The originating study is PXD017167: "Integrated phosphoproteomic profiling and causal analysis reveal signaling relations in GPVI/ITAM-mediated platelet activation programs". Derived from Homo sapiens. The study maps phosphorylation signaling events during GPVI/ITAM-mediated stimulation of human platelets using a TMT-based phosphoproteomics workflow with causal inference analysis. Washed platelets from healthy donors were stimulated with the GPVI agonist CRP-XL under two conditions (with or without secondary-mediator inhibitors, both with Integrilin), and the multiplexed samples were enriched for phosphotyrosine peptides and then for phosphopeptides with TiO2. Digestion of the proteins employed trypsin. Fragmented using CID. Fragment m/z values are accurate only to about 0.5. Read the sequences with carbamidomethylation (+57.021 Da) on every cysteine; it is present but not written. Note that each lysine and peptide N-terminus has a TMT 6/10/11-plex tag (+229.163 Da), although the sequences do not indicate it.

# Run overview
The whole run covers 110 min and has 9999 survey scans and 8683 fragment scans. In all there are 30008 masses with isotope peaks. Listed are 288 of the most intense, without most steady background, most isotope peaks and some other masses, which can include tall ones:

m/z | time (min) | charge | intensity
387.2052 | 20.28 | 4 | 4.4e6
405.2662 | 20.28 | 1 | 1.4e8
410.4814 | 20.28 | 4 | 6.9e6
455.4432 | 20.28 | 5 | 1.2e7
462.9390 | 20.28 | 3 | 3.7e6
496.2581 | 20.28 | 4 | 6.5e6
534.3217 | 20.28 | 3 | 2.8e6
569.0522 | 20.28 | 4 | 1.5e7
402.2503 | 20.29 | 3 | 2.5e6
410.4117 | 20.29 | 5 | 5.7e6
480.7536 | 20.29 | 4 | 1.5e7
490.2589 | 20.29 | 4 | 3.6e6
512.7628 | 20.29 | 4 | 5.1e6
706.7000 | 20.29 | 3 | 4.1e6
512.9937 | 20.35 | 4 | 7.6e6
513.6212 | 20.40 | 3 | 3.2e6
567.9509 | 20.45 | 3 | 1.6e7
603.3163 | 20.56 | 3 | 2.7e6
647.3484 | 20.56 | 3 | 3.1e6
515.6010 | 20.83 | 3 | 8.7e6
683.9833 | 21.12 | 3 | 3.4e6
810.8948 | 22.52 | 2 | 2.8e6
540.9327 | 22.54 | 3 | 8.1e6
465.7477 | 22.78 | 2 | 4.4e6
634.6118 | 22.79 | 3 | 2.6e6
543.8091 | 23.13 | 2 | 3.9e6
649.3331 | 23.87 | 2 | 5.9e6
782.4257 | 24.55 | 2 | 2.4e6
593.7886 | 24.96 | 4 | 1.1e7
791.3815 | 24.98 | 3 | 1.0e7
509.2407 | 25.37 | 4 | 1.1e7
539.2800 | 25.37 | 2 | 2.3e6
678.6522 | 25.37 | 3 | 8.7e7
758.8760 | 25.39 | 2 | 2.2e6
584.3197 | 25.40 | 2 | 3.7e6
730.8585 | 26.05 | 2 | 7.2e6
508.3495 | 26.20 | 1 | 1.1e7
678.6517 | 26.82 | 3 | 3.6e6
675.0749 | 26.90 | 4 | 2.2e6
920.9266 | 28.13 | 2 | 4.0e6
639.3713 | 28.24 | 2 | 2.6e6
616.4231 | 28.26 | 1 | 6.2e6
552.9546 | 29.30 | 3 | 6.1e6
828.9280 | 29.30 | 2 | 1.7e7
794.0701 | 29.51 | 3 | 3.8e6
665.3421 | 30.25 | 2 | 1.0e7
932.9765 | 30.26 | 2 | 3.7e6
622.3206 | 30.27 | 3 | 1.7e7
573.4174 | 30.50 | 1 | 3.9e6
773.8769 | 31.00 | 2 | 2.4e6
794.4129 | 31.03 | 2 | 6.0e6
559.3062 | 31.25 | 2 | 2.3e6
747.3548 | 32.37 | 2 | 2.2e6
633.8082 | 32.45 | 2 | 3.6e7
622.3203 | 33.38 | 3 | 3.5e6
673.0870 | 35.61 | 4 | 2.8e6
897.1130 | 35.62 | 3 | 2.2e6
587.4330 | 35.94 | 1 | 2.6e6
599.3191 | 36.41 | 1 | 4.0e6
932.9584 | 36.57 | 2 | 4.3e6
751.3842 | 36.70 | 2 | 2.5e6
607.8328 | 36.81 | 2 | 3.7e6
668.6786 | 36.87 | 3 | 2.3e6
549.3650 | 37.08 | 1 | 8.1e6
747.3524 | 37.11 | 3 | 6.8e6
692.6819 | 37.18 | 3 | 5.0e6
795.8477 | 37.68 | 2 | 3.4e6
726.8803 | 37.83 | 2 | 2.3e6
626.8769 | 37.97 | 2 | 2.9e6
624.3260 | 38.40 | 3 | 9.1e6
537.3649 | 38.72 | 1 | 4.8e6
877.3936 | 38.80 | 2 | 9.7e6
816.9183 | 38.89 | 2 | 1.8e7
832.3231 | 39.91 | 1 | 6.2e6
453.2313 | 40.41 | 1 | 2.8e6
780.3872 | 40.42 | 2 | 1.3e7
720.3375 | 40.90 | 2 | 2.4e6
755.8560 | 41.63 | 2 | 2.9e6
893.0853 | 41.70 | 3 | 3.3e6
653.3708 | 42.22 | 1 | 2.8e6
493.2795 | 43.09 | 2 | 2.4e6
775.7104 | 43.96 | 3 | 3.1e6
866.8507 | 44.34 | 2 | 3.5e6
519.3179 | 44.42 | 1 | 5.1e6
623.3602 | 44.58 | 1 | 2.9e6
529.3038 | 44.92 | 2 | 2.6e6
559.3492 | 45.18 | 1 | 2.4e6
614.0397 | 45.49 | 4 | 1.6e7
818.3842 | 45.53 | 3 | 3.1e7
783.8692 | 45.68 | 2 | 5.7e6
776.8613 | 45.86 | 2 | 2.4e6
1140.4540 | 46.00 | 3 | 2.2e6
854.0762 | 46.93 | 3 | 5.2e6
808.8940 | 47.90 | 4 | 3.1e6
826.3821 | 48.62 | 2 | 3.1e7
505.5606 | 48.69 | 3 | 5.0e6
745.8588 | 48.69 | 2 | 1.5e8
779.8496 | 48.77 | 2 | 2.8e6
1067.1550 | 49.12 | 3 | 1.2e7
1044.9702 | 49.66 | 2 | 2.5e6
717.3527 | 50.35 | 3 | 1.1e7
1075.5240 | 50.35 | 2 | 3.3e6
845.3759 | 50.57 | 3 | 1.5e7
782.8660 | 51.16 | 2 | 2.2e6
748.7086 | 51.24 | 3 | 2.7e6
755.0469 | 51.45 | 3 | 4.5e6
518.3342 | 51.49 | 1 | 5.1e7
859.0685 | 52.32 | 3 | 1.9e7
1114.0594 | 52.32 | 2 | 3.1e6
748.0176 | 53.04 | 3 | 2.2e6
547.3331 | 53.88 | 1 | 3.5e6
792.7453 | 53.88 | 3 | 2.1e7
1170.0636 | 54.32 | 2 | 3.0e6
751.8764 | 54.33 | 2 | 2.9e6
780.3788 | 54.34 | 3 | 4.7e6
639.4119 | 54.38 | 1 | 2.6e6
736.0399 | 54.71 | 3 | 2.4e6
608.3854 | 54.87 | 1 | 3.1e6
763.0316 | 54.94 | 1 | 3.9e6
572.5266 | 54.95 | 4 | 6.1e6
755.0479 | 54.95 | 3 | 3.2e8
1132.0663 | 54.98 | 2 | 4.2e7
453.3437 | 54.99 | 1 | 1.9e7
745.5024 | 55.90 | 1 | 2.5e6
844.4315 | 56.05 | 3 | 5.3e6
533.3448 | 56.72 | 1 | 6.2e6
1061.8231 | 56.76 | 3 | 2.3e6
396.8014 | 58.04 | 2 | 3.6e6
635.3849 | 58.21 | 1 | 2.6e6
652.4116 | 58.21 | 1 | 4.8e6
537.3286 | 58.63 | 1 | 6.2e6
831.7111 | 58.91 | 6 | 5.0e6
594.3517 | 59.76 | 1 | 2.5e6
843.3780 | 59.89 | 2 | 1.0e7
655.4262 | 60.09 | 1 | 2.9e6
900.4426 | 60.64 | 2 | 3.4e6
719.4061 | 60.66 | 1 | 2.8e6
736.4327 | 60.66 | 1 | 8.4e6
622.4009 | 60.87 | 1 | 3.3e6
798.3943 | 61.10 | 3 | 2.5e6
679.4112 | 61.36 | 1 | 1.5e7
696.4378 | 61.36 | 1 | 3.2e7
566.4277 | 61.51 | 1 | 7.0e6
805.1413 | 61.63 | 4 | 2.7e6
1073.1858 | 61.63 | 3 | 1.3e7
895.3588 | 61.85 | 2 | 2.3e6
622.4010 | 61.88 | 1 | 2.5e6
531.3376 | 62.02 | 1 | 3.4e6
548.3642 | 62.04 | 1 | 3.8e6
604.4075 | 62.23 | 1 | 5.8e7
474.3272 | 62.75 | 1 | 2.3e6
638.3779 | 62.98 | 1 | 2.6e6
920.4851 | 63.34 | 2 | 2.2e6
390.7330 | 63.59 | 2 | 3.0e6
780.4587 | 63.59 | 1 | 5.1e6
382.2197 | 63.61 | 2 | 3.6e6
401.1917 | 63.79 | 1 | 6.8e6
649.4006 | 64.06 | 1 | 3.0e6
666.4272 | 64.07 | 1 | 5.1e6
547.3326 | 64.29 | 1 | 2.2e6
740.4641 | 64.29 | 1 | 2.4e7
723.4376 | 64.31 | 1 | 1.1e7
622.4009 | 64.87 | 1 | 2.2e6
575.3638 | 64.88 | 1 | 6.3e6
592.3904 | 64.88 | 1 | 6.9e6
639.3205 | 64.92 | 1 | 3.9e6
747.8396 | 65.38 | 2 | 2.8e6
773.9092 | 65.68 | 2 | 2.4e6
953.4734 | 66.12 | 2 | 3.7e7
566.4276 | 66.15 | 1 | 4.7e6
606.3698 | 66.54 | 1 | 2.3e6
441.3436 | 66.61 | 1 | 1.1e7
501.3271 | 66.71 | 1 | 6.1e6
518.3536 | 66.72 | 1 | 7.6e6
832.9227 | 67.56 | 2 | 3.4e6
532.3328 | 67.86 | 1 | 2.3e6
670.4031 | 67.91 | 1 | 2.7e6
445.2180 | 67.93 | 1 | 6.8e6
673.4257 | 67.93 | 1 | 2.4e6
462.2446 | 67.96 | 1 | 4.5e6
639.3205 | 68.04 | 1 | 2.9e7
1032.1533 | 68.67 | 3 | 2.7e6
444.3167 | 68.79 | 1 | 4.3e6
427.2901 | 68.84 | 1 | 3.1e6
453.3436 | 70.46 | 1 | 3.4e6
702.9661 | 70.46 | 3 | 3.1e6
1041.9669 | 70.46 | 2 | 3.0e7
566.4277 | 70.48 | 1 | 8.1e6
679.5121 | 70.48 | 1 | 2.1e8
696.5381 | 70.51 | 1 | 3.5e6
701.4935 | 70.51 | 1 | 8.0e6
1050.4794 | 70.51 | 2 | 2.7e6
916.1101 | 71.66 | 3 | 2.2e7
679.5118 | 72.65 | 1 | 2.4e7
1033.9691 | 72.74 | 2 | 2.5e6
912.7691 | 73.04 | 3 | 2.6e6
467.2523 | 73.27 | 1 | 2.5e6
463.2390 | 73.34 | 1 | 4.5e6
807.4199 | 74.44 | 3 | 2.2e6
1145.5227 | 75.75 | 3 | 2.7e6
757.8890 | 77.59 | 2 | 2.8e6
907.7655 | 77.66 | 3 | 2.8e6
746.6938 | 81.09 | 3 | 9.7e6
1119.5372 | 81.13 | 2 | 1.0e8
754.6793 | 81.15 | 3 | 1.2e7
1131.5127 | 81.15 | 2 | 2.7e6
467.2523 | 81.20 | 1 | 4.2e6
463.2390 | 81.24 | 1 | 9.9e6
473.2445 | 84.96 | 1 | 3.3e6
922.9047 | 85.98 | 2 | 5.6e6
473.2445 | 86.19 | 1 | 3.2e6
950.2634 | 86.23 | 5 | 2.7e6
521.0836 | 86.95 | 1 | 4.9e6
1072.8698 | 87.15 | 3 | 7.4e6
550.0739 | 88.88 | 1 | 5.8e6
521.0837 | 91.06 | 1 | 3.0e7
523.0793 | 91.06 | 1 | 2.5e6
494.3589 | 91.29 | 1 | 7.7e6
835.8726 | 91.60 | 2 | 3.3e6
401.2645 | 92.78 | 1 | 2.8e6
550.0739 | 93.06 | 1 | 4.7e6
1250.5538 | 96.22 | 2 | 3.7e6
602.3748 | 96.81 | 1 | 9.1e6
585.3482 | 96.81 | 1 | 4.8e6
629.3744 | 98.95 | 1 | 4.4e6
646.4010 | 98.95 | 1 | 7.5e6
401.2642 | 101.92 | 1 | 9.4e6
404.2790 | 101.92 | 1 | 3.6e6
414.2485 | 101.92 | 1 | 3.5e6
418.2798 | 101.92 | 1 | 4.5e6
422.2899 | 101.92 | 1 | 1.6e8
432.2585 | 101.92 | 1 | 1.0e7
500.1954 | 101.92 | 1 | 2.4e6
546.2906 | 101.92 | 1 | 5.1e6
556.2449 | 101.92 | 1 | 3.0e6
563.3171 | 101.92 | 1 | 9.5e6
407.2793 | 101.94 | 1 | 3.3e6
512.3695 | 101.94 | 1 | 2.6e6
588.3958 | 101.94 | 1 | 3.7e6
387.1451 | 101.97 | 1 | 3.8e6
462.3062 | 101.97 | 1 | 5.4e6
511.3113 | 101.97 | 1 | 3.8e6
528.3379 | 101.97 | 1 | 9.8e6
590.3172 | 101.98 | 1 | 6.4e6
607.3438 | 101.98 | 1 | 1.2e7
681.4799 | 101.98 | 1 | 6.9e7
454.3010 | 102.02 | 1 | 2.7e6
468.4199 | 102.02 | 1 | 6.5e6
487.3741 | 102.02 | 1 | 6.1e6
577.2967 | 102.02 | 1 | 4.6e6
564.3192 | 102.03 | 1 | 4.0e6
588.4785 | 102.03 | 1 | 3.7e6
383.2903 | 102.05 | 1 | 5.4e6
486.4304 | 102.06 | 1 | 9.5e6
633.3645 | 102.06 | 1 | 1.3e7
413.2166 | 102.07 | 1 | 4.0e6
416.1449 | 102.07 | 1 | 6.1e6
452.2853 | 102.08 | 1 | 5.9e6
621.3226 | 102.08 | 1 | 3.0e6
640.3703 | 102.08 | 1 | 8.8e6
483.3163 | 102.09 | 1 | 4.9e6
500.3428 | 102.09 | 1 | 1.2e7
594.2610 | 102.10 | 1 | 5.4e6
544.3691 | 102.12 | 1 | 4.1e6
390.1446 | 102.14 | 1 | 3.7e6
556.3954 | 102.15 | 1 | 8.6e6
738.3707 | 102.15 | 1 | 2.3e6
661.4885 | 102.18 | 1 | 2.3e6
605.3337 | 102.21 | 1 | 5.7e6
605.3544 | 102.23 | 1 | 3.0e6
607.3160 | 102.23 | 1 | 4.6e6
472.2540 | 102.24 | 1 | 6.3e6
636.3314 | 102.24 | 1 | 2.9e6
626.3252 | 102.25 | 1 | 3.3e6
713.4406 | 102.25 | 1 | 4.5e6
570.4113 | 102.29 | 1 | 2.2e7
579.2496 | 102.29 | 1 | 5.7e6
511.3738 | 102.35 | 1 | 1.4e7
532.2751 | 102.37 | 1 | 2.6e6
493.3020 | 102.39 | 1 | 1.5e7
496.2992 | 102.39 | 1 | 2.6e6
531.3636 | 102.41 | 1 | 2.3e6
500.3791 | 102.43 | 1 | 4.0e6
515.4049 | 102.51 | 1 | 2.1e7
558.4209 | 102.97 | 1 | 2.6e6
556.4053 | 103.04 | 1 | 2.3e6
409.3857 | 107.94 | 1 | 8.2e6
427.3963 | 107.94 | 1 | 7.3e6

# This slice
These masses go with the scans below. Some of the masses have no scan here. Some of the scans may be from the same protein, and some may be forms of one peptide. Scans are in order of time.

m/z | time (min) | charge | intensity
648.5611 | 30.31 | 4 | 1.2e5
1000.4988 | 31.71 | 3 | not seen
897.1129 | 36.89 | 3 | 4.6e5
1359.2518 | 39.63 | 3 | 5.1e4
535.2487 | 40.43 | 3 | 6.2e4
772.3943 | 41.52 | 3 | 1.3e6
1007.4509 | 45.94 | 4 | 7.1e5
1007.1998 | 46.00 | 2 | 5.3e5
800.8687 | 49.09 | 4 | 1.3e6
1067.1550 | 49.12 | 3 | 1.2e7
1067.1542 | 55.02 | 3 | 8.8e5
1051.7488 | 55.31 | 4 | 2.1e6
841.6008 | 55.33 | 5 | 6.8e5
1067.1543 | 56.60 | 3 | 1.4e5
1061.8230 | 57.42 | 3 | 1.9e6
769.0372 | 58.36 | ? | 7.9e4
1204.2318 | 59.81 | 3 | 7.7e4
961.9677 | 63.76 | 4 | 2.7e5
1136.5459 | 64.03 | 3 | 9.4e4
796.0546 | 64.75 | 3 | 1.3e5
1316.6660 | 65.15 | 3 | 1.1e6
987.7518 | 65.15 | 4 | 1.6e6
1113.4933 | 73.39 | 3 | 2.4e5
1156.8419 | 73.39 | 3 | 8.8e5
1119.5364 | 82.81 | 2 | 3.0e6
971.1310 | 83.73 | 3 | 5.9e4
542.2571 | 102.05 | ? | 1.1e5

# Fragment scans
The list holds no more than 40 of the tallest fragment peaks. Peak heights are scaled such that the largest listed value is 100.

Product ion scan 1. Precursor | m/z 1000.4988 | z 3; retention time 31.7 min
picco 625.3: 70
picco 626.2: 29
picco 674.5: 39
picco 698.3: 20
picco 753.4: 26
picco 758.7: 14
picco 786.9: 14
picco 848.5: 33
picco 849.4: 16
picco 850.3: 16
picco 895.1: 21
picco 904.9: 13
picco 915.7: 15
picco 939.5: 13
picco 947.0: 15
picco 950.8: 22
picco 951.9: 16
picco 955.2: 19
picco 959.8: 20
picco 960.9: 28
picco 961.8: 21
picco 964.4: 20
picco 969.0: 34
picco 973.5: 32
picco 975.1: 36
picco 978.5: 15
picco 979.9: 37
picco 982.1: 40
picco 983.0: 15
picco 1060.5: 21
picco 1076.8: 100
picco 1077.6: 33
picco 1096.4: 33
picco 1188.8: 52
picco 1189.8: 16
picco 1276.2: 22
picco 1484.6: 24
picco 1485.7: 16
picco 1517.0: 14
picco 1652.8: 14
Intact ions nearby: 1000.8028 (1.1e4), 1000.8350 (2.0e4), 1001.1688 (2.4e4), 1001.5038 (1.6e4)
Explained peaks: y5 625.3 | y5 13C 626.2 | y11²⁺ 674.5 | y6 753.4 | y13²⁺ 758.7 | b5 848.5 | b5 13C 849.4 | y15²⁺ 915.7 | b14²⁺ 939.5 | y16²⁺ 979.9 | b16²⁺ 1060.5 | y18²⁺ 1076.8 | b20-H2O²⁺ 1276.2 | b10 1484.6 | b10 13C 1485.7 | b12 1652.8
Peptide candidates:
1. QHQPQPPQY(ph)APAPQQLQQPPQQR: 0.99

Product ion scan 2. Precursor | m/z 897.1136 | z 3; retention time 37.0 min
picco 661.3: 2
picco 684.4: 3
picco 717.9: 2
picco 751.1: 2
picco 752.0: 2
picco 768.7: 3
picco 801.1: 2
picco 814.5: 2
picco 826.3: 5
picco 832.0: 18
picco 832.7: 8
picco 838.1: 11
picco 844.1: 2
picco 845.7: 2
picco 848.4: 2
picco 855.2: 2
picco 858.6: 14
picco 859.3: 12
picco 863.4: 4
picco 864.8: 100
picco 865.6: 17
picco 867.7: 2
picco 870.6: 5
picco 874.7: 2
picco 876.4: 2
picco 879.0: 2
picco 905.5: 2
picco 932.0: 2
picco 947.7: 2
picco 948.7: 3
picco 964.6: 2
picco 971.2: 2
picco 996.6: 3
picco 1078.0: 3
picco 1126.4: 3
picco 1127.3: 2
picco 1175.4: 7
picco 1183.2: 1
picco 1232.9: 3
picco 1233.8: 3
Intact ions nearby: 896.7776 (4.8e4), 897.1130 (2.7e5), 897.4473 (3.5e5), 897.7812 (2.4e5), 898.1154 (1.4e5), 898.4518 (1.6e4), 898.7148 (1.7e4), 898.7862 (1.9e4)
Explained peaks: b4-H3PO4 684.4 | y8²⁺ 717.9 | y9²⁺ 768.7 | b9²⁺ 863.4 | parent-H3PO4³⁺ 864.8
Peptide candidates:
1. NQET(ph)Y(ph)ETLKHEKPPQ: 0.70
2. NQETY(ph)ET(ph)LKHEKPPQ: 0.15
3. NQET(ph)YET(ph)LKHEKPPQ: 0.10
These differ only in where the modification sits.

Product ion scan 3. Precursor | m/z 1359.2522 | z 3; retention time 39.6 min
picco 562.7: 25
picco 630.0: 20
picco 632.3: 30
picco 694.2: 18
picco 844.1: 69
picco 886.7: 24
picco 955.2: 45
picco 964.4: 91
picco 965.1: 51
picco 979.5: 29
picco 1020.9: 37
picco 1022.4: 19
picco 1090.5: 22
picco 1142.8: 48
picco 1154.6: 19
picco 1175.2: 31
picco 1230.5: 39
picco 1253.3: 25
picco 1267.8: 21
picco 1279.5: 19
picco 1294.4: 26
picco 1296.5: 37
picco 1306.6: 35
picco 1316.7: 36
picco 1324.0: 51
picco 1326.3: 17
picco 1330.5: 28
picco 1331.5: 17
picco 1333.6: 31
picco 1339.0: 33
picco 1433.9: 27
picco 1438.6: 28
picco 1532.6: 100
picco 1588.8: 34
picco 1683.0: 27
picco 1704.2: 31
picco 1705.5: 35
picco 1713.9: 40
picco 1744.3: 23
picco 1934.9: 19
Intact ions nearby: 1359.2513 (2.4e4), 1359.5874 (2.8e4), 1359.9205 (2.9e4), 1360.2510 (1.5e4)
Explained peaks: no ion series assigned
Peptide candidates: none found

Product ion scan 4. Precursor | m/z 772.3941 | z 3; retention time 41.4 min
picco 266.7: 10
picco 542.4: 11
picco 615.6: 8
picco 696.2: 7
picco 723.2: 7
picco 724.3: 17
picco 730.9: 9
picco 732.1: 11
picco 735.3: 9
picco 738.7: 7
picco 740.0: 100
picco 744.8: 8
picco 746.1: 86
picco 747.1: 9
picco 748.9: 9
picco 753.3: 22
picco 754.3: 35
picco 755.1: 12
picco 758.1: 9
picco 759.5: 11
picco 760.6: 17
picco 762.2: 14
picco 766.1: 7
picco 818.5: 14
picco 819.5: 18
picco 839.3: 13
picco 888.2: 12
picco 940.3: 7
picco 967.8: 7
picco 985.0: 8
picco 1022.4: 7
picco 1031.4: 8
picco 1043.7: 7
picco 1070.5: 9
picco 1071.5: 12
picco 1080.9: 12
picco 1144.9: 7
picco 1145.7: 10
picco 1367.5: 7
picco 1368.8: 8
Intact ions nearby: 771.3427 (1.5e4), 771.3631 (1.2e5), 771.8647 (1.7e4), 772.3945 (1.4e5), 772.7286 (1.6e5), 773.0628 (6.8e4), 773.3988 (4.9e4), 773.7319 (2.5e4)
Explained peaks: y2²⁺ 266.7 | b4 542.4 | y12²⁺ 839.3 | b16²⁺ 1071.5
Peptide candidates:
1. LGAAPEEESAY(ph)VAGEKR: 0.45
2. LGAAPEEES(ph)AYVAGEKR: 0.15
3. RFMFEMPFT(ph)QTGKR via the M+1 peak: 0.10

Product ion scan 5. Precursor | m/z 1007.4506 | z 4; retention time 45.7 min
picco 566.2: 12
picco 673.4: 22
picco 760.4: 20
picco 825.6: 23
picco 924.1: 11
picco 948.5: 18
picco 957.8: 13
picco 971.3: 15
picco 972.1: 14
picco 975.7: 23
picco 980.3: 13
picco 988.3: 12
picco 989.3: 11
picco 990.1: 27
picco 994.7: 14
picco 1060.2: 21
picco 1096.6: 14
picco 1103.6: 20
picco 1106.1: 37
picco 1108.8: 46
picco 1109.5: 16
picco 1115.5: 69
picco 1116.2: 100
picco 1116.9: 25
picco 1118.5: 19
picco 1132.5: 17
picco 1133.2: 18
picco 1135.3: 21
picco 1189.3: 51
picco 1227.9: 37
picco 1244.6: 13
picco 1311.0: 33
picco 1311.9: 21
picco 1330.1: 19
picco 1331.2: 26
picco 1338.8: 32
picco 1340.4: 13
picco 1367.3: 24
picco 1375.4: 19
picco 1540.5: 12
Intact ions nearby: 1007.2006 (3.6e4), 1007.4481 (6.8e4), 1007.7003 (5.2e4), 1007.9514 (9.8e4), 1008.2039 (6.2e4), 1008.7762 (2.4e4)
Explained peaks: b4 673.4 | b5 760.4 | b13²⁺ 825.6 | b7 948.5 | y15²⁺ 988.3 | y17²⁺ 1060.2 | y9-NH3 1096.6 | y18²⁺ 1103.6 | y20²⁺ 1189.3 | y21-H2O²⁺ 1244.6 | y22²⁺ 1311.0 | y23²⁺ 1375.4
Peptide candidates:
1. SQEVSSTSNQENENGSGSEEVCY(ph)TVINHIPHQR via the M+1 peak: 0.70

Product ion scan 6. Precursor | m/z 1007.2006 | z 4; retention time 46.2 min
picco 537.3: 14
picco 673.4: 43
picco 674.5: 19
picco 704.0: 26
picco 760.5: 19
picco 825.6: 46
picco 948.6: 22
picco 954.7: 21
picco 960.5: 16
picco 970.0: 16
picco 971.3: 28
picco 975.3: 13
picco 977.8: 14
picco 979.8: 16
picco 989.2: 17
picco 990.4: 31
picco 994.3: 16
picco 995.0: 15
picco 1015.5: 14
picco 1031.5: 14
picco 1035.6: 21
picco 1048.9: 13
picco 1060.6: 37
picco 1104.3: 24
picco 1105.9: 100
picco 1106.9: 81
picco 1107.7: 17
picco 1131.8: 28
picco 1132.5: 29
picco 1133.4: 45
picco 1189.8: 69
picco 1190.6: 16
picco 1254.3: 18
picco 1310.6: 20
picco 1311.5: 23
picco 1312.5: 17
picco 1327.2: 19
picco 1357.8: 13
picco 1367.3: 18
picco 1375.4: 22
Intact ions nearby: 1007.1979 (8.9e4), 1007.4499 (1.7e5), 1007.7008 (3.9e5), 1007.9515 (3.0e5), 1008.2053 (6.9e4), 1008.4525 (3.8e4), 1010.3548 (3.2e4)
Explained peaks: y4 537.3 | b4 673.4 | b4 13C 674.5 | b5 760.5 | b13²⁺ 825.6 | b7 948.6 | b16²⁺ 954.7 | y16²⁺ 1031.5 | b8 1035.6 | y19²⁺ or b9-NH3 1132.5 | y22²⁺ 1310.6 | y23²⁺ 1375.4
Peptide candidates:
1. SQEVSSTSNQENENGSGSEEVCY(ph)TVINHIPHQR: 0.80

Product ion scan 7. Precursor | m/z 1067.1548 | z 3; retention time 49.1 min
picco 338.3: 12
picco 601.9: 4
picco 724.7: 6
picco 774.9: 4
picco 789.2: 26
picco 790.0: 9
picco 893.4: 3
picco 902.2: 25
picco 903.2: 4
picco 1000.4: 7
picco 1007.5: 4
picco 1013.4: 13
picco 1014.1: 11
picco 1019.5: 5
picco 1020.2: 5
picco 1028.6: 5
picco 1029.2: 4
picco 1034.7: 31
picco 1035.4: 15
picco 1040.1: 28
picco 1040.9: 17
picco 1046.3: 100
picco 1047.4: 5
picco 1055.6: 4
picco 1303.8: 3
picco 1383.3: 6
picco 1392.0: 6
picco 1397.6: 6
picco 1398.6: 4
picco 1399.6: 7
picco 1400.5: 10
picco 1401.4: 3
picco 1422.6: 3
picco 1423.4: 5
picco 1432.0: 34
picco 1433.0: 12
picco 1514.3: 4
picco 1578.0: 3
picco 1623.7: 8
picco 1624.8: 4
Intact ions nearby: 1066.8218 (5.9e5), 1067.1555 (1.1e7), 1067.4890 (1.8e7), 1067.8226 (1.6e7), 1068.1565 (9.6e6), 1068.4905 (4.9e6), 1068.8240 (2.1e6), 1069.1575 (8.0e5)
Explained peaks: y2 338.3 | b12²⁺ 724.7 | b13²⁺ 789.2 | b15²⁺ 902.2 | b17²⁺ 1000.4 | y18-H2O²⁺ 1040.1 | y11 1397.6 | y11 13C 1398.6 | b24-H2O²⁺ 1422.6 | b24²⁺ 1432.0 | y13 1623.7 | y13 13C 1624.8
Peptide candidates:
1. AELSYRGPVSGTEPEPVY(ph)SM(ox)EAADYR: 0.45
2. AELSYRGPVSGTEPEPVYSM(ox)EAADY(ph)R: 0.10
These differ only in where the modification sits.

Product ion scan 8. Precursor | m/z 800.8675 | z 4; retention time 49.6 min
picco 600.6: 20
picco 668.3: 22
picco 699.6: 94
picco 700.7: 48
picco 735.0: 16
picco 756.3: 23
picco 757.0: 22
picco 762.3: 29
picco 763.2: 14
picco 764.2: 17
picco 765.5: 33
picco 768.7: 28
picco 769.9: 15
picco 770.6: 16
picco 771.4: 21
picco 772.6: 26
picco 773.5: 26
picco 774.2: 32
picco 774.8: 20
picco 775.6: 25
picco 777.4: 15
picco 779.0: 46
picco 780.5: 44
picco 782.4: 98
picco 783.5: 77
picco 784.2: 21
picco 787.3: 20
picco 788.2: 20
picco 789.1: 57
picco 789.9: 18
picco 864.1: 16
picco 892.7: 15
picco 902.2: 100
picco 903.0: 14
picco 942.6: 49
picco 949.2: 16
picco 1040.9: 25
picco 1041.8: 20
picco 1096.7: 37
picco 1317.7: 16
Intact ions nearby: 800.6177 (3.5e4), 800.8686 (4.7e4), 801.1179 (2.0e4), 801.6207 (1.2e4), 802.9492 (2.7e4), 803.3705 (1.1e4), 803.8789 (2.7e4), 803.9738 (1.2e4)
Explained peaks: no ion series assigned
Peptide candidates: unidentified

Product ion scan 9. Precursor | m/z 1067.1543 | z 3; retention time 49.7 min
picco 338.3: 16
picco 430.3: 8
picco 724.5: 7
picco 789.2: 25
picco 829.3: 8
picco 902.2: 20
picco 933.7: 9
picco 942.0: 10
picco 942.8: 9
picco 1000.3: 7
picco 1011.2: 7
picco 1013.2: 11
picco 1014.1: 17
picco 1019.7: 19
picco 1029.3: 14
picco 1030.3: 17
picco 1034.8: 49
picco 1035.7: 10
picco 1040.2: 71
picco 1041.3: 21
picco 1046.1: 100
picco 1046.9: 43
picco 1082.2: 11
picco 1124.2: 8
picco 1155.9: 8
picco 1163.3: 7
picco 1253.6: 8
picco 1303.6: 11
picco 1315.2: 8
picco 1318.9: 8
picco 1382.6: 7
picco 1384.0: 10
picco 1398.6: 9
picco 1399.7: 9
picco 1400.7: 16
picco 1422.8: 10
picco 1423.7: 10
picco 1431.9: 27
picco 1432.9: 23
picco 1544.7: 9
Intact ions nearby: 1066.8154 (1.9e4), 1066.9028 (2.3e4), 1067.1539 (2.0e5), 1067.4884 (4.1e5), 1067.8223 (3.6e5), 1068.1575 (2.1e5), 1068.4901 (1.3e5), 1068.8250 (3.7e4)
Explained peaks: y2 338.3 | b2 430.3 | b13²⁺ 789.2 | b15²⁺ 902.2 | b16-NH3²⁺ or b16-H2O²⁺ 942.0 | parent-H3PO4³⁺ 1034.8 | y18-H2O²⁺ 1040.2 | b19-H2O²⁺ 1155.9 | b24-H3PO4²⁺ 1382.6 | b24-H2O²⁺ 1422.8 | b24²⁺ 1431.9
Peptide candidates:
1. AELSYRGPVSGTEPEPVYS(ph)M(ox)EAADYR: 0.65
2. AELSYRGPVSGTEPEPVY(ph)SM(ox)EAADYR: 0.10
3. AELSYRGPVSGT(ph)EPEPVYSM(ox)EAADYR: 0.05
These differ only in where the modification sits.

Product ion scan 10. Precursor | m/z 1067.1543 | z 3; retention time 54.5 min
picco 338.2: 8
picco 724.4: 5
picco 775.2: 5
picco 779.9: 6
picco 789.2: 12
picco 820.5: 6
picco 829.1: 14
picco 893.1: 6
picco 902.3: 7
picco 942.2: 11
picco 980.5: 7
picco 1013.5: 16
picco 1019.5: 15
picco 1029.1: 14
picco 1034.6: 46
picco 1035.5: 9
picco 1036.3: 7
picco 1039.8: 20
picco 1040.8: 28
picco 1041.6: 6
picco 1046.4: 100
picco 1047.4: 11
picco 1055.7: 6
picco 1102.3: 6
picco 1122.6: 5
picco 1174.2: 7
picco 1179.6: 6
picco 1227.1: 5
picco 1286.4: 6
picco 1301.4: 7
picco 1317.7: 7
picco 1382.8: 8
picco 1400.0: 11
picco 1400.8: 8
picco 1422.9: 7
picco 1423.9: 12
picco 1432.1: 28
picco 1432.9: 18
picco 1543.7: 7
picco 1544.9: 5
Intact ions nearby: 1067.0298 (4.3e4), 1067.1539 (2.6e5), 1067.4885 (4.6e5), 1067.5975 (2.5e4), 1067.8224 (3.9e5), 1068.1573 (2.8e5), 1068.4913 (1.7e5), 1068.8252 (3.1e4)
Explained peaks: y2 338.2 | y6 724.4 | b13-H3PO4²⁺ 779.9 | b13²⁺ 829.1 | b15-H3PO4²⁺ 893.1 | b15²⁺ 942.2 | parent-H3PO4³⁺ 1034.6 | b17²⁺ or y18-H2O²⁺ 1039.8 | y11 1317.7 | b24-H3PO4²⁺ 1382.8 | b24-H2O²⁺ 1422.9 | b24²⁺ 1432.1 | y13 1543.7 | y13 13C 1544.9
Peptide candidates:
1. AELSYRGPVSGT(ph)EPEPVYSM(ox)EAADYR: 0.30
2. AELSYRGPVS(ph)GTEPEPVYSM(ox)EAADYR: 0.20
3. AELS(ph)YRGPVSGTEPEPVYSM(ox)EAADYR: 0.10
These differ only in where the modification sits.

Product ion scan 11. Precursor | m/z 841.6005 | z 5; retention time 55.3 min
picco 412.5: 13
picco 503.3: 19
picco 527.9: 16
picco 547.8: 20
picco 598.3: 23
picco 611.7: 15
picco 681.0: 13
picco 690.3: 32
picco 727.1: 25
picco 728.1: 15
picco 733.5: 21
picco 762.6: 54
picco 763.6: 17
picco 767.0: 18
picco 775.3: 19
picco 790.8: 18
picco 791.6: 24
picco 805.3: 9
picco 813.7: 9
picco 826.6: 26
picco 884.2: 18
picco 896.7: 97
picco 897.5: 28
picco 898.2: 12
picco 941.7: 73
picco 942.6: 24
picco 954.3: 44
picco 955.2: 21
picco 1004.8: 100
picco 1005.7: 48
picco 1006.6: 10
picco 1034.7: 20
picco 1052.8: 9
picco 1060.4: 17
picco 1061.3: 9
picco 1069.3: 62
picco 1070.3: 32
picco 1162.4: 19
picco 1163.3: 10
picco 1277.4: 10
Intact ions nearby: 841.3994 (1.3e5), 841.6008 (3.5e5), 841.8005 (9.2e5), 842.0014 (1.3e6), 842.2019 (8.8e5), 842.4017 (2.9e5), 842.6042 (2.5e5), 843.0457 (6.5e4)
Explained peaks: b7²⁺ 412.5 | y6²⁺ or b9-H2O²⁺ 503.3 | b10²⁺ 547.8 | b11²⁺ 611.7 | b13²⁺ 727.1 | b14²⁺ 762.6 | y17³⁺ 775.3 | b15²⁺ or y11²⁺ 790.8 | y18³⁺ 813.7 | b16²⁺ 826.6 | b17²⁺ 884.2 | y13²⁺ 896.7 | b18²⁺ 941.7 | y14²⁺ 954.3 | y15²⁺ 1004.8 | b19²⁺ 1034.7 | y16²⁺ 1069.3 | y17²⁺ 1162.4 | y19²⁺ 1277.4
Peptide candidates:
1. ASAGHAVSIAQDDAGADDWETDPDFVNDVSEKEQR: 0.90

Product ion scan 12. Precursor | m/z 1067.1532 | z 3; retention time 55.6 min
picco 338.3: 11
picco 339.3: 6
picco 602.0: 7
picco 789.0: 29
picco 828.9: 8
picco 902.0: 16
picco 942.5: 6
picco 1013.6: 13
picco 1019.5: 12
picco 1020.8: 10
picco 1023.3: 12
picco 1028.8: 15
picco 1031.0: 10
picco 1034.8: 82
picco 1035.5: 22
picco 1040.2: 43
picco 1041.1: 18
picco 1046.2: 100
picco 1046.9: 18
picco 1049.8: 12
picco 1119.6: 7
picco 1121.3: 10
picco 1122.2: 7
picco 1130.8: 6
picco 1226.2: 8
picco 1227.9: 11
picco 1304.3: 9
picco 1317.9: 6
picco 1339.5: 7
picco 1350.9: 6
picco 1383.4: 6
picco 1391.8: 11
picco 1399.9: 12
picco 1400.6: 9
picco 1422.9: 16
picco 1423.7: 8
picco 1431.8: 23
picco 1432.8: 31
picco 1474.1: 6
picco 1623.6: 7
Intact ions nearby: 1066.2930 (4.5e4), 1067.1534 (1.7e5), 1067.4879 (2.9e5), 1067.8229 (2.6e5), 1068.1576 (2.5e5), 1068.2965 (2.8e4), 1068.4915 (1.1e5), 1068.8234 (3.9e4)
Explained peaks: y2 338.3 | b9²⁺ 602.0 | b13²⁺ 789.0 | b15²⁺ 902.0 | y18-H2O²⁺ 1040.2 | b18²⁺ 1121.3 | b24²⁺ 1431.8 | y13 1623.6
Peptide candidates:
1. AELSYRGPVSGTEPEPVY(ph)SM(ox)EAADYR: 0.40
2. AELSYRGPVSGTEPEPVYS(ph)M(ox)EAADYR: 0.10
These differ only in where the modification sits.

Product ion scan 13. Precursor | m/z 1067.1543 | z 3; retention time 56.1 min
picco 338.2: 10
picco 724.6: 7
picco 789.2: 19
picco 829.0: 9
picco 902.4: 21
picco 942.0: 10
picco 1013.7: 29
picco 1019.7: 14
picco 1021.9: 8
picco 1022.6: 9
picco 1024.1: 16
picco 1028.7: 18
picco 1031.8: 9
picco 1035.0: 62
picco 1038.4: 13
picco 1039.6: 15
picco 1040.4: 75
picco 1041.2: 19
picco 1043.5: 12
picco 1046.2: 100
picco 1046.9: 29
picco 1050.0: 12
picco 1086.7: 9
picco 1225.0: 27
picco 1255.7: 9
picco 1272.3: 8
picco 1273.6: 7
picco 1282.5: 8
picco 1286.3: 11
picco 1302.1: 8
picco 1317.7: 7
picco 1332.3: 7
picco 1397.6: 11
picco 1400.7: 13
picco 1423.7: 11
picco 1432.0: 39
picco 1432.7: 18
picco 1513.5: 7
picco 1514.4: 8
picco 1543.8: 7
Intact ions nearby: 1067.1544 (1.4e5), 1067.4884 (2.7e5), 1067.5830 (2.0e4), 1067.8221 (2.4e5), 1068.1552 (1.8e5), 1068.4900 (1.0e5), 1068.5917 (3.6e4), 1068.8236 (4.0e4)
Explained peaks: y2 338.2 | b13²⁺ 829.0 | b15²⁺ 942.0 | b17²⁺ 1040.4 | b9 1282.5 | y11 1317.7 | b24²⁺ 1432.0 | b25²⁺ 1513.5 | y13 1543.8
Peptide candidates:
1. AELSY(ph)RGPVSGTEPEPVYSM(ox)EAADYR: 0.75

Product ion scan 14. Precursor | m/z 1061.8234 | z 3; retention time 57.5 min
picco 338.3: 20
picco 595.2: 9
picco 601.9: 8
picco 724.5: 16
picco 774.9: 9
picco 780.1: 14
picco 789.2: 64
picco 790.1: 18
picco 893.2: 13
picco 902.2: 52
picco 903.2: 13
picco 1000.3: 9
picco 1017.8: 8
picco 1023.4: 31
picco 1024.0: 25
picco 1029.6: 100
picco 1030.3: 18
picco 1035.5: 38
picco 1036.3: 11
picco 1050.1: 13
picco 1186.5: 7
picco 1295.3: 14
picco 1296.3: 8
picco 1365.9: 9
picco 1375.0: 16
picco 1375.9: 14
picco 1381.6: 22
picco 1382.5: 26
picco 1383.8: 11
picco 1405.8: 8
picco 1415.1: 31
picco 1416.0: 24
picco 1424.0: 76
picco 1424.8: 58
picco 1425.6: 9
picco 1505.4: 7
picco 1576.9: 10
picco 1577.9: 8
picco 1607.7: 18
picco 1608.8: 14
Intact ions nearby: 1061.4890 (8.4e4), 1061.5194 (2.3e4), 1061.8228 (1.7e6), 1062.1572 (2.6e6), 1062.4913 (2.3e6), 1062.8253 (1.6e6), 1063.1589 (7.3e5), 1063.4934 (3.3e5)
Explained peaks: y2 338.3 | y5 595.2 | b9²⁺ 601.9 | y6 or b12²⁺ 724.5 | b13-H2O²⁺ 780.1 | b13²⁺ 789.2 | b15-H2O²⁺ 893.2 | b15²⁺ 902.2 | b17²⁺ 1000.3 | b21²⁺ 1295.3 | y11 1381.6 | b24-H2O²⁺ or b24-NH3²⁺ 1415.1 | b24²⁺ 1424.0 | b25²⁺ 1505.4 | b13 1576.9 | b13 13C 1577.9 | y13 1607.7 | y13 13C 1608.8
Peptide candidates:
1. AELSYRGPVSGTEPEPVY(ph)SMEAADYR: 0.60
2. AELSYRGPVSGTEPEPVYS(ph)MEAADYR: 0.30
These differ only in where the modification sits.

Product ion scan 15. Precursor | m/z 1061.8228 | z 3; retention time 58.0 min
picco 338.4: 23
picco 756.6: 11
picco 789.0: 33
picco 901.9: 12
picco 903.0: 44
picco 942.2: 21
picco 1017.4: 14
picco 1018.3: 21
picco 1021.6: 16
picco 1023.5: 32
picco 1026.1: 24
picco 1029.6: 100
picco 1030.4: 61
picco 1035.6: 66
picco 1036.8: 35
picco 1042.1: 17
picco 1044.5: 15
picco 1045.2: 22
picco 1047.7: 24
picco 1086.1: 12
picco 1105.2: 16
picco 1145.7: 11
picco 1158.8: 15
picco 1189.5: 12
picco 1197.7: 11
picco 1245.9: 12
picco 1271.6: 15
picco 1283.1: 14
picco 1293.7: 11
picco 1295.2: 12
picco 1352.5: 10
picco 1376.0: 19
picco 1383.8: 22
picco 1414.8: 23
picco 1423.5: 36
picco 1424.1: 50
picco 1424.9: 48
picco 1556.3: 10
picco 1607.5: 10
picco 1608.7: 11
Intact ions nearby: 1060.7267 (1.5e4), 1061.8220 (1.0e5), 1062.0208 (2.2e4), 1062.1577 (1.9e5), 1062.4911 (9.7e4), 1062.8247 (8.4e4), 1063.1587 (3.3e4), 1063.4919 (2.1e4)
Explained peaks: b13²⁺ 789.0 | b15²⁺ 901.9 | parent-H3PO4³⁺ 1029.6 | b21-H3PO4²⁺ 1245.9 | b10-H2O 1271.6 | b21²⁺ 1295.2 | b24-H2O²⁺ 1414.8 | b24²⁺ 1424.1 | y13 1607.5 | y13 13C 1608.7
Peptide candidates:
1. AELSYRGPVSGTEPEPVYS(ph)MEAADYR: 0.45
2. AELSYRGPVSGTEPEPVY(ph)SMEAADYR: 0.15
These differ only in where the modification sits.

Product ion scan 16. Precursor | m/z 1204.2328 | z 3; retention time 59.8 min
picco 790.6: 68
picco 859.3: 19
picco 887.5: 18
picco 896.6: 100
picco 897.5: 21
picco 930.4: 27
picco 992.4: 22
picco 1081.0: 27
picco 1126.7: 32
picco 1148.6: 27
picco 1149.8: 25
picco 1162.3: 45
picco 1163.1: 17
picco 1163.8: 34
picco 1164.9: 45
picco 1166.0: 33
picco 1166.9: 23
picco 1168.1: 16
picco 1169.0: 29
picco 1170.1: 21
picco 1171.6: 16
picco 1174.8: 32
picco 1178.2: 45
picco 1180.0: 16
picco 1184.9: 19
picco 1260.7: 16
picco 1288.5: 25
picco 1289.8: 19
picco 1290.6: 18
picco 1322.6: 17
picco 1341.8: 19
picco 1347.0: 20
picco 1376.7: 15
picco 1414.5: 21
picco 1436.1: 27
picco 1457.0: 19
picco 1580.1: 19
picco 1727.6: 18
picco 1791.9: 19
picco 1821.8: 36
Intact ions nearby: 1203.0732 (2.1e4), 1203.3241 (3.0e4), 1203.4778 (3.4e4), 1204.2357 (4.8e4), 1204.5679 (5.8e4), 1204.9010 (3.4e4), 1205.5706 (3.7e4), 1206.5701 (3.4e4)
Explained peaks: y11²⁺ 790.6 | b6 859.3 | y13²⁺ 896.6 | b7 930.4 | b18-H2O²⁺ 1081.0 | y17²⁺ 1162.3 | b11 1288.5 | b23²⁺ 1347.0 | y22²⁺ 1376.7 | y13 1791.9
Peptide candidates:
1. SIAQDDAGADDWETDPDFVNDVSEKEQR: 0.60

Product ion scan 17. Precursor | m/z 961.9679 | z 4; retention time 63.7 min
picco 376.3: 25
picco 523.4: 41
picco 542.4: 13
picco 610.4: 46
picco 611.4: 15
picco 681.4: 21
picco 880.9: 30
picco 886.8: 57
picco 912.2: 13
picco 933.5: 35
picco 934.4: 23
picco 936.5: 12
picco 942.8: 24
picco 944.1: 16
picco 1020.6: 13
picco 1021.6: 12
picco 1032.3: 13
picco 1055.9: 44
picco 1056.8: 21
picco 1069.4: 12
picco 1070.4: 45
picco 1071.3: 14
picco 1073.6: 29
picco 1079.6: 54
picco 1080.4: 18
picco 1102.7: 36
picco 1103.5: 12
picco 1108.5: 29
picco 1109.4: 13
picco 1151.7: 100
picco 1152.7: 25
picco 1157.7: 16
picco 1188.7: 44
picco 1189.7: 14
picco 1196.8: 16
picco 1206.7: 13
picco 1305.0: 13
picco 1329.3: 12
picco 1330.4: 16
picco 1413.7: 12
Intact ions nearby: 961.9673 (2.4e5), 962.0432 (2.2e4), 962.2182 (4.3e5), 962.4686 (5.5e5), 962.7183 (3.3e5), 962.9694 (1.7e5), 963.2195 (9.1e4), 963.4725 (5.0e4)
Explained peaks: y1 376.3 | y2 523.4 | b3-H3PO4 542.4 | y3 610.4 | y3 13C 611.4 | y4 681.4 | y21³⁺ or b15-H3PO4²⁺ 886.8 | b6 933.5 | b6 13C 934.4 | y23³⁺ 942.8 | b7 1020.6 | y27³⁺ or b18-H3PO4²⁺ 1069.4 | b17²⁺ 1070.4 | y17-H2O²⁺ 1108.5 | b9 1188.7 | b9 13C 1189.7 | b20-H2O²⁺ 1196.8 | y21²⁺ 1329.3 | b11 1413.7
Peptide candidates:
1. TQT(ph)PPVSPAPQPTEERLPSSPVY(ph)EDAASFK: 0.40
2. TQT(ph)PPVSPAPQPTEERLPSS(ph)PVYEDAASFK: 0.25
3. TQT(ph)PPVSPAPQPTEERLPS(ph)SPVYEDAASFK: 0.05
4. TQT(ph)PPVSPAPQPT(ph)EERLPSSPVYEDAASFK: 0.05
These differ only in where the modification sits.

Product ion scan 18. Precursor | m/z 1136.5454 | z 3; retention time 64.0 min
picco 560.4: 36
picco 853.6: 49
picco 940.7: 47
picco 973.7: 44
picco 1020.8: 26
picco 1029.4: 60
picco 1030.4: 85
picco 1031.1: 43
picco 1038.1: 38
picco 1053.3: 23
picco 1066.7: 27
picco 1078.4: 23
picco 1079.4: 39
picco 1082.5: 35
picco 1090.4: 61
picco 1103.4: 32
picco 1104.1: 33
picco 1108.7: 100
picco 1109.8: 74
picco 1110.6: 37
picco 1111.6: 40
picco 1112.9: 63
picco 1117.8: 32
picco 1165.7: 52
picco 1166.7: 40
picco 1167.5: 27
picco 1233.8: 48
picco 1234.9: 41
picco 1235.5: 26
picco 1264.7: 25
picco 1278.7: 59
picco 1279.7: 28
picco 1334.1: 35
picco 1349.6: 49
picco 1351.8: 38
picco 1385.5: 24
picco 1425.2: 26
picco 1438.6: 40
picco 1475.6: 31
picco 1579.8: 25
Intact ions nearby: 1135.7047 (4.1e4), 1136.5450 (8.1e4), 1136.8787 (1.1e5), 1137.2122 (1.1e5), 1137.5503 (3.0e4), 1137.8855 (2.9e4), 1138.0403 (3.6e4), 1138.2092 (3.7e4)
Explained peaks: b3 560.4 | b6 853.6 | b7 940.7 | b16²⁺ 973.7 | b17²⁺ 1030.4 | y18²⁺ 1038.1 | y9 1078.4 | b9 1108.7 | b9 13C 1109.8 | b20²⁺ 1165.7 | y11-NH3 1235.5 | y12 1349.6 | b23²⁺ 1385.5 | y26²⁺ 1425.2 | y27²⁺ 1475.6
Peptide candidates:
1. TQTPPVSPAPQPTEERLPSSPVY(ph)EDAASF: 0.75
2. TQTPPVSPAPQPTEERLPSS(ph)PVYEDAASF: 0.05
These differ only in where the modification sits.

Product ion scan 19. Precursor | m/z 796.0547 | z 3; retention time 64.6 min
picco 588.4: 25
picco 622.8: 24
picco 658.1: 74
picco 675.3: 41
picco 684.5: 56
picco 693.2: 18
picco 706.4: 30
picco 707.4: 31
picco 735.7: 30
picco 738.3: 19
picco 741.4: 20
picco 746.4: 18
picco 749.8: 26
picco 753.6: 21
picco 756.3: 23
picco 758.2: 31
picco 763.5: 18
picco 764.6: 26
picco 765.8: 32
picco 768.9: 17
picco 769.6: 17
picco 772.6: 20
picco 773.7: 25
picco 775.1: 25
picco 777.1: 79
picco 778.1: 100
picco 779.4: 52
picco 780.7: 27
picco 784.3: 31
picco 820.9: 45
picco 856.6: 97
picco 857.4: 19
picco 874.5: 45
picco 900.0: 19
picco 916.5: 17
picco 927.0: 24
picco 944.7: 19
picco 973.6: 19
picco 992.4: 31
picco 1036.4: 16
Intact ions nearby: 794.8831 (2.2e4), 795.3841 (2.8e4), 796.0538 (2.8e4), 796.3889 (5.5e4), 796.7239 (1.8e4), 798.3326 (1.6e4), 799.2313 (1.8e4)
Explained peaks: y5 588.4 | y6 675.3 | b10²⁺ 707.4 | b11²⁺ 735.7 | y7 746.4 | b4-H2O 756.3 | b12²⁺ 764.6 | b13²⁺ 820.9 | b14²⁺ 856.6 | b15²⁺ 900.0 | y9 916.5 | y10 973.6 | b17²⁺ 992.4
Peptide candidates:
1. TVTY(ph)EDPQAVGGLASALDNR: 0.85

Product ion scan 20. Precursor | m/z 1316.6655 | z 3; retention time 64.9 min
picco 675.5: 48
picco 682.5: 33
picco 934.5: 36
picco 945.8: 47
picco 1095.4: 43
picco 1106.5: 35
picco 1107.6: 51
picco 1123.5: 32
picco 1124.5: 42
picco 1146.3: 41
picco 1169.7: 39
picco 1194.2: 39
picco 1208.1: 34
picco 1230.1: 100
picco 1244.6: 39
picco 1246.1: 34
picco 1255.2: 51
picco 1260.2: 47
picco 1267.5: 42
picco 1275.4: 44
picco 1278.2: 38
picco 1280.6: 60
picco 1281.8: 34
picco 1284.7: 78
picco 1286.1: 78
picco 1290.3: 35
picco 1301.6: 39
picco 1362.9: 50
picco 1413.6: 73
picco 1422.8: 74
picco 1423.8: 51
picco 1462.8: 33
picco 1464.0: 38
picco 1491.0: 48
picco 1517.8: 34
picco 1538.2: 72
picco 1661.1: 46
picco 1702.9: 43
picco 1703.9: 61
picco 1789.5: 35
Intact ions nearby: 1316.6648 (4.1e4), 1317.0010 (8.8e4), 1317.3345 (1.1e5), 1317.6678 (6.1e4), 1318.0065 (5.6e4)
Explained peaks: y3 675.5 | y14²⁺ 1095.4 | b8 1106.5 | b16²⁺ 1123.5 | y16²⁺ 1194.2 | b11 1462.8 | b11 13C 1464.0 | y10 1491.0 | y12 1702.9
Peptide candidates:
1. SSENSQEDQEVVVVKEPDEGELEEEWLK: 0.90

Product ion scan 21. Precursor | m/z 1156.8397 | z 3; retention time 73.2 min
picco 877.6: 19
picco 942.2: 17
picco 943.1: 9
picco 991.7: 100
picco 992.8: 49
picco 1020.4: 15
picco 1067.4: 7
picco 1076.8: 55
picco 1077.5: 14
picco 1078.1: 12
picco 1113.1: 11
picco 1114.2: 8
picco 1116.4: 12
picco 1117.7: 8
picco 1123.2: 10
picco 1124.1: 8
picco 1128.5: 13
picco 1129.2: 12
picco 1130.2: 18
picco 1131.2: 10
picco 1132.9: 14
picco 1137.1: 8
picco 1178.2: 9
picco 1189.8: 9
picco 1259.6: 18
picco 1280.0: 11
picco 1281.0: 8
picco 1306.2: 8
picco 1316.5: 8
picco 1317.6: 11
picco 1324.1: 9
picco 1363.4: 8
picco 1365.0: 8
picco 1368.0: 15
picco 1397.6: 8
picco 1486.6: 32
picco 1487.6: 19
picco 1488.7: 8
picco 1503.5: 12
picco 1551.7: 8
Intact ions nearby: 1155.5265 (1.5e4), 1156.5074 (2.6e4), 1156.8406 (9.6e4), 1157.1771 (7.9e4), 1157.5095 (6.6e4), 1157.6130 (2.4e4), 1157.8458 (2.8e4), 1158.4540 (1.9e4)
Explained peaks: b11²⁺ 877.6 | b12²⁺ 942.2 | b13²⁺ 991.7 | b14²⁺ 1020.4 | b15²⁺ 1076.8 | y11 1316.5 | b19²⁺ 1324.1 | y13 1486.6 | y13 13C 1487.6 | b22²⁺ 1503.5
Peptide candidates:
1. EDMAALEKDYEEVGIDSYEDEDEGEE via the M+1 peak: 0.60

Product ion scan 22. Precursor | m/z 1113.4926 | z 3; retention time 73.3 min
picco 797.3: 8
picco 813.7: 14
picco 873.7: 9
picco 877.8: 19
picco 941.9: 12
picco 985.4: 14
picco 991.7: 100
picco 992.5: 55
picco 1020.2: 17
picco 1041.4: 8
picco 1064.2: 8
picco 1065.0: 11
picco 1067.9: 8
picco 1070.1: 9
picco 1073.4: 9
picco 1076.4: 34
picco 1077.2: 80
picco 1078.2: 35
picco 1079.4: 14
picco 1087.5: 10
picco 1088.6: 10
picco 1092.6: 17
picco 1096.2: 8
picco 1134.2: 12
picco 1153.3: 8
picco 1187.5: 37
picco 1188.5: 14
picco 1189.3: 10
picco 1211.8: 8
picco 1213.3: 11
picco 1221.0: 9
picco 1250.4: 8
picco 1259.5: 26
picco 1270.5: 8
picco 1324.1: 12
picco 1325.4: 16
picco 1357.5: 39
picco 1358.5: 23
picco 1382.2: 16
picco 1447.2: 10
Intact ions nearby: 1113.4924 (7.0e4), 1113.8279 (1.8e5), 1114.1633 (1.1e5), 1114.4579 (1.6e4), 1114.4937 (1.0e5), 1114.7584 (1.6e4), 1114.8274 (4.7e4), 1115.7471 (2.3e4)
Explained peaks: b11²⁺ 877.8 | b12²⁺ 941.9 | y8 985.4 | b13²⁺ 991.7 | b14²⁺ 1020.2 | b15²⁺ 1076.4 | b16²⁺ 1134.2 | y10 1187.5 | y10 13C 1188.5 | b18²⁺ 1259.5 | y12 1357.5 | y12 13C 1358.5
Peptide candidates:
1. EDMAALEKDYEEVGIDSYEDEDEGE: 0.90

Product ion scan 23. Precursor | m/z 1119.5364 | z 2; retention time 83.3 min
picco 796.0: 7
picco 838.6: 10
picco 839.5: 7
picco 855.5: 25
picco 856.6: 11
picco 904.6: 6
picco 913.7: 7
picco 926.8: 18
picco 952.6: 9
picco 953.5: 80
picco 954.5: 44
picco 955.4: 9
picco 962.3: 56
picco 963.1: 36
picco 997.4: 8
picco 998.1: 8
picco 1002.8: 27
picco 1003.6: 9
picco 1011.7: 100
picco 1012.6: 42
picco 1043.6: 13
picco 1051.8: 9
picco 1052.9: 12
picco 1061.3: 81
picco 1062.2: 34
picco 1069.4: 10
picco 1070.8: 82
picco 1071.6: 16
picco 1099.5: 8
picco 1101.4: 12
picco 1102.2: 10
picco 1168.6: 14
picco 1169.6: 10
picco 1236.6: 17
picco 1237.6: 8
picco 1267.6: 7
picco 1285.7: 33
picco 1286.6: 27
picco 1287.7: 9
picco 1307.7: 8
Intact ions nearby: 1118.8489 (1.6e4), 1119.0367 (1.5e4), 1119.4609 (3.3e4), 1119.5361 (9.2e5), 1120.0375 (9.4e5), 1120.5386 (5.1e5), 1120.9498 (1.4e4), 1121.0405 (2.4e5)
Explained peaks: b13-H3PO4²⁺ 796.0 | b5 838.6 | b5 13C 839.5 | b6-H3PO4 855.5 | b6-H3PO4 13C 856.6 | y9-H3PO4 904.6 | b7-H3PO4 952.6 | b6 953.5 | b6 13C 954.5 | b17²⁺ 1061.3 | parent-H3PO4²⁺ 1070.8 | b9 1236.6 | b9 13C 1237.6 | y12-H2O 1267.6 | y12 1285.7 | y12 13C 1286.6 | b10 1307.7
Peptide candidates:
1. RLST(ph)ADPADAST(ph)IYAVVV: 0.25
2. RLST(ph)ADPADASTIY(ph)AVVV: 0.20
3. RLS(ph)TADPADAST(ph)IYAVVV: 0.20
4. RLS(ph)TADPADASTIY(ph)AVVV: 0.15
These differ only in where the modification sits.

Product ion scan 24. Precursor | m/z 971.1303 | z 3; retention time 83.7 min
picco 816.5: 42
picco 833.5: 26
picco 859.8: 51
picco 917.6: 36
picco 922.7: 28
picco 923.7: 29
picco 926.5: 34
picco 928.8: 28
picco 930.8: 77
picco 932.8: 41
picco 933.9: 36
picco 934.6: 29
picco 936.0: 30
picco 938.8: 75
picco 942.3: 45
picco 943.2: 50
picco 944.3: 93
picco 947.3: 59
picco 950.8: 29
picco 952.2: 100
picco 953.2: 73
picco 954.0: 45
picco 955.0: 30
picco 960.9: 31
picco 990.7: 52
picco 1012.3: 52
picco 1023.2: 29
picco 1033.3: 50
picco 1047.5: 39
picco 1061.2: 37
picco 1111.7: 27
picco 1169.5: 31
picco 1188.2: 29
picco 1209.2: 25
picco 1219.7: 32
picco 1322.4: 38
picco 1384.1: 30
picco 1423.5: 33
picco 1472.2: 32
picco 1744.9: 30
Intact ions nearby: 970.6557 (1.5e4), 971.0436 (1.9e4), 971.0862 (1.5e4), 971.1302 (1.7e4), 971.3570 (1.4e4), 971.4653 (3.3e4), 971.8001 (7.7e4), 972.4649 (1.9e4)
Explained peaks: no ion series assigned
Peptide candidates: unknown

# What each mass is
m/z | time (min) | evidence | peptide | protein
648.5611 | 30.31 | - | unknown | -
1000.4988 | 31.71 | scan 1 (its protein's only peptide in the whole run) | QHQPQPPQY(ph)APAPQQLQQPPQQR | GRAP2 (rests on one peptide)
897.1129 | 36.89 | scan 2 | NQET(ph)Y(ph)ETLKHEKPPQ (site uncertain) | FCER1G
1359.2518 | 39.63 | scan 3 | unknown | -
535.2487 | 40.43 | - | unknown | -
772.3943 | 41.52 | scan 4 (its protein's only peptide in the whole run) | LGAAPEEESAY(ph)VAGEKR (only a guess) | NSFL1C, if the peptide is right (rests on one peptide)
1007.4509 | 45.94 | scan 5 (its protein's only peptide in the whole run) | SQEVSSTSNQENENGSGSEEVCY(ph)TVINHIPHQR via the M+1 peak (uncertain) | GCSAML, if the peptide is right (rests on one peptide)
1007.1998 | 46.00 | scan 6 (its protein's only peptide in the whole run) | SQEVSSTSNQENENGSGSEEVCY(ph)TVINHIPHQR (uncertain) | GCSAML, if the peptide is right (rests on one peptide)
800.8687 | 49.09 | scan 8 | unknown | -
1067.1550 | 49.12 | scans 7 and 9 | AELSYRGPVSGTEPEPVYS(ph)M(ox)EAADYR (uncertain) | CTTN, if the peptide is right
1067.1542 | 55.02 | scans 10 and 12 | AELSYRGPVSGTEPEPVY(ph)SM(ox)EAADYR (only a guess) | CTTN, if the peptide is right
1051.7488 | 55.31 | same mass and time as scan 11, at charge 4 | ASAGHAVSIAQDDAGADDWETDPDFVNDVSEKEQR | CTTN
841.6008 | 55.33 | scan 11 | ASAGHAVSIAQDDAGADDWETDPDFVNDVSEKEQR | CTTN
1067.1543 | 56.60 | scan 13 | AELSY(ph)RGPVSGTEPEPVYSM(ox)EAADYR (uncertain) | CTTN, if the peptide is right
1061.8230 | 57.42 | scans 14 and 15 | AELSYRGPVSGTEPEPVY(ph)SMEAADYR (site uncertain) | CTTN
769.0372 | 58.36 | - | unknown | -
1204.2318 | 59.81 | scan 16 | SIAQDDAGADDWETDPDFVNDVSEKEQR (uncertain) | CTTN, if the peptide is right
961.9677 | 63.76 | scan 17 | TQT(ph)PPVSPAPQPTEERLPSSPVY(ph)EDAASFK (only a guess) | CTTN, if the peptide is right
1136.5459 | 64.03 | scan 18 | TQTPPVSPAPQPTEERLPSSPVY(ph)EDAASF (site uncertain) | CTTN
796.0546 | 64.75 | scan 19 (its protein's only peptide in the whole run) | TVTY(ph)EDPQAVGGLASALDNR | TOM1L2 (rests on one peptide)
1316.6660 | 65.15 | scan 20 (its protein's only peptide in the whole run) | SSENSQEDQEVVVVKEPDEGELEEEWLK | ARHGAP18 (rests on one peptide)
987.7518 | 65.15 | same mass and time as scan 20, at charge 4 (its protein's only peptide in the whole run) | SSENSQEDQEVVVVKEPDEGELEEEWLK | ARHGAP18 (rests on one peptide)
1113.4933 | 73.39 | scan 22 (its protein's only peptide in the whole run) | EDMAALEKDYEEVGIDSYEDEDEGE | TUBA4A (rests on one peptide)
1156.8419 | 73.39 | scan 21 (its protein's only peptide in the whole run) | EDMAALEKDYEEVGIDSYEDEDEGEE via the M+1 peak (uncertain) | TUBA4A, if the peptide is right (rests on one peptide)
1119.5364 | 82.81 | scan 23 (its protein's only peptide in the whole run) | RLST(ph)ADPADAST(ph)IYAVVV (only a guess) | MPIG6B, if the peptide is right (rests on one peptide)
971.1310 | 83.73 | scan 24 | unknown | -
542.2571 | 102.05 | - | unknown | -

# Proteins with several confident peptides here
- Scans 11, 14 and 18: 3 peptides of Src substrate cortactin (CTTN, Q14247). These scans cover residues 4-38, 399-427 and 429-454 of its 550 residues. Scans 7, 9, 10, 12, 13, 15, 16 and 17 may belong here too.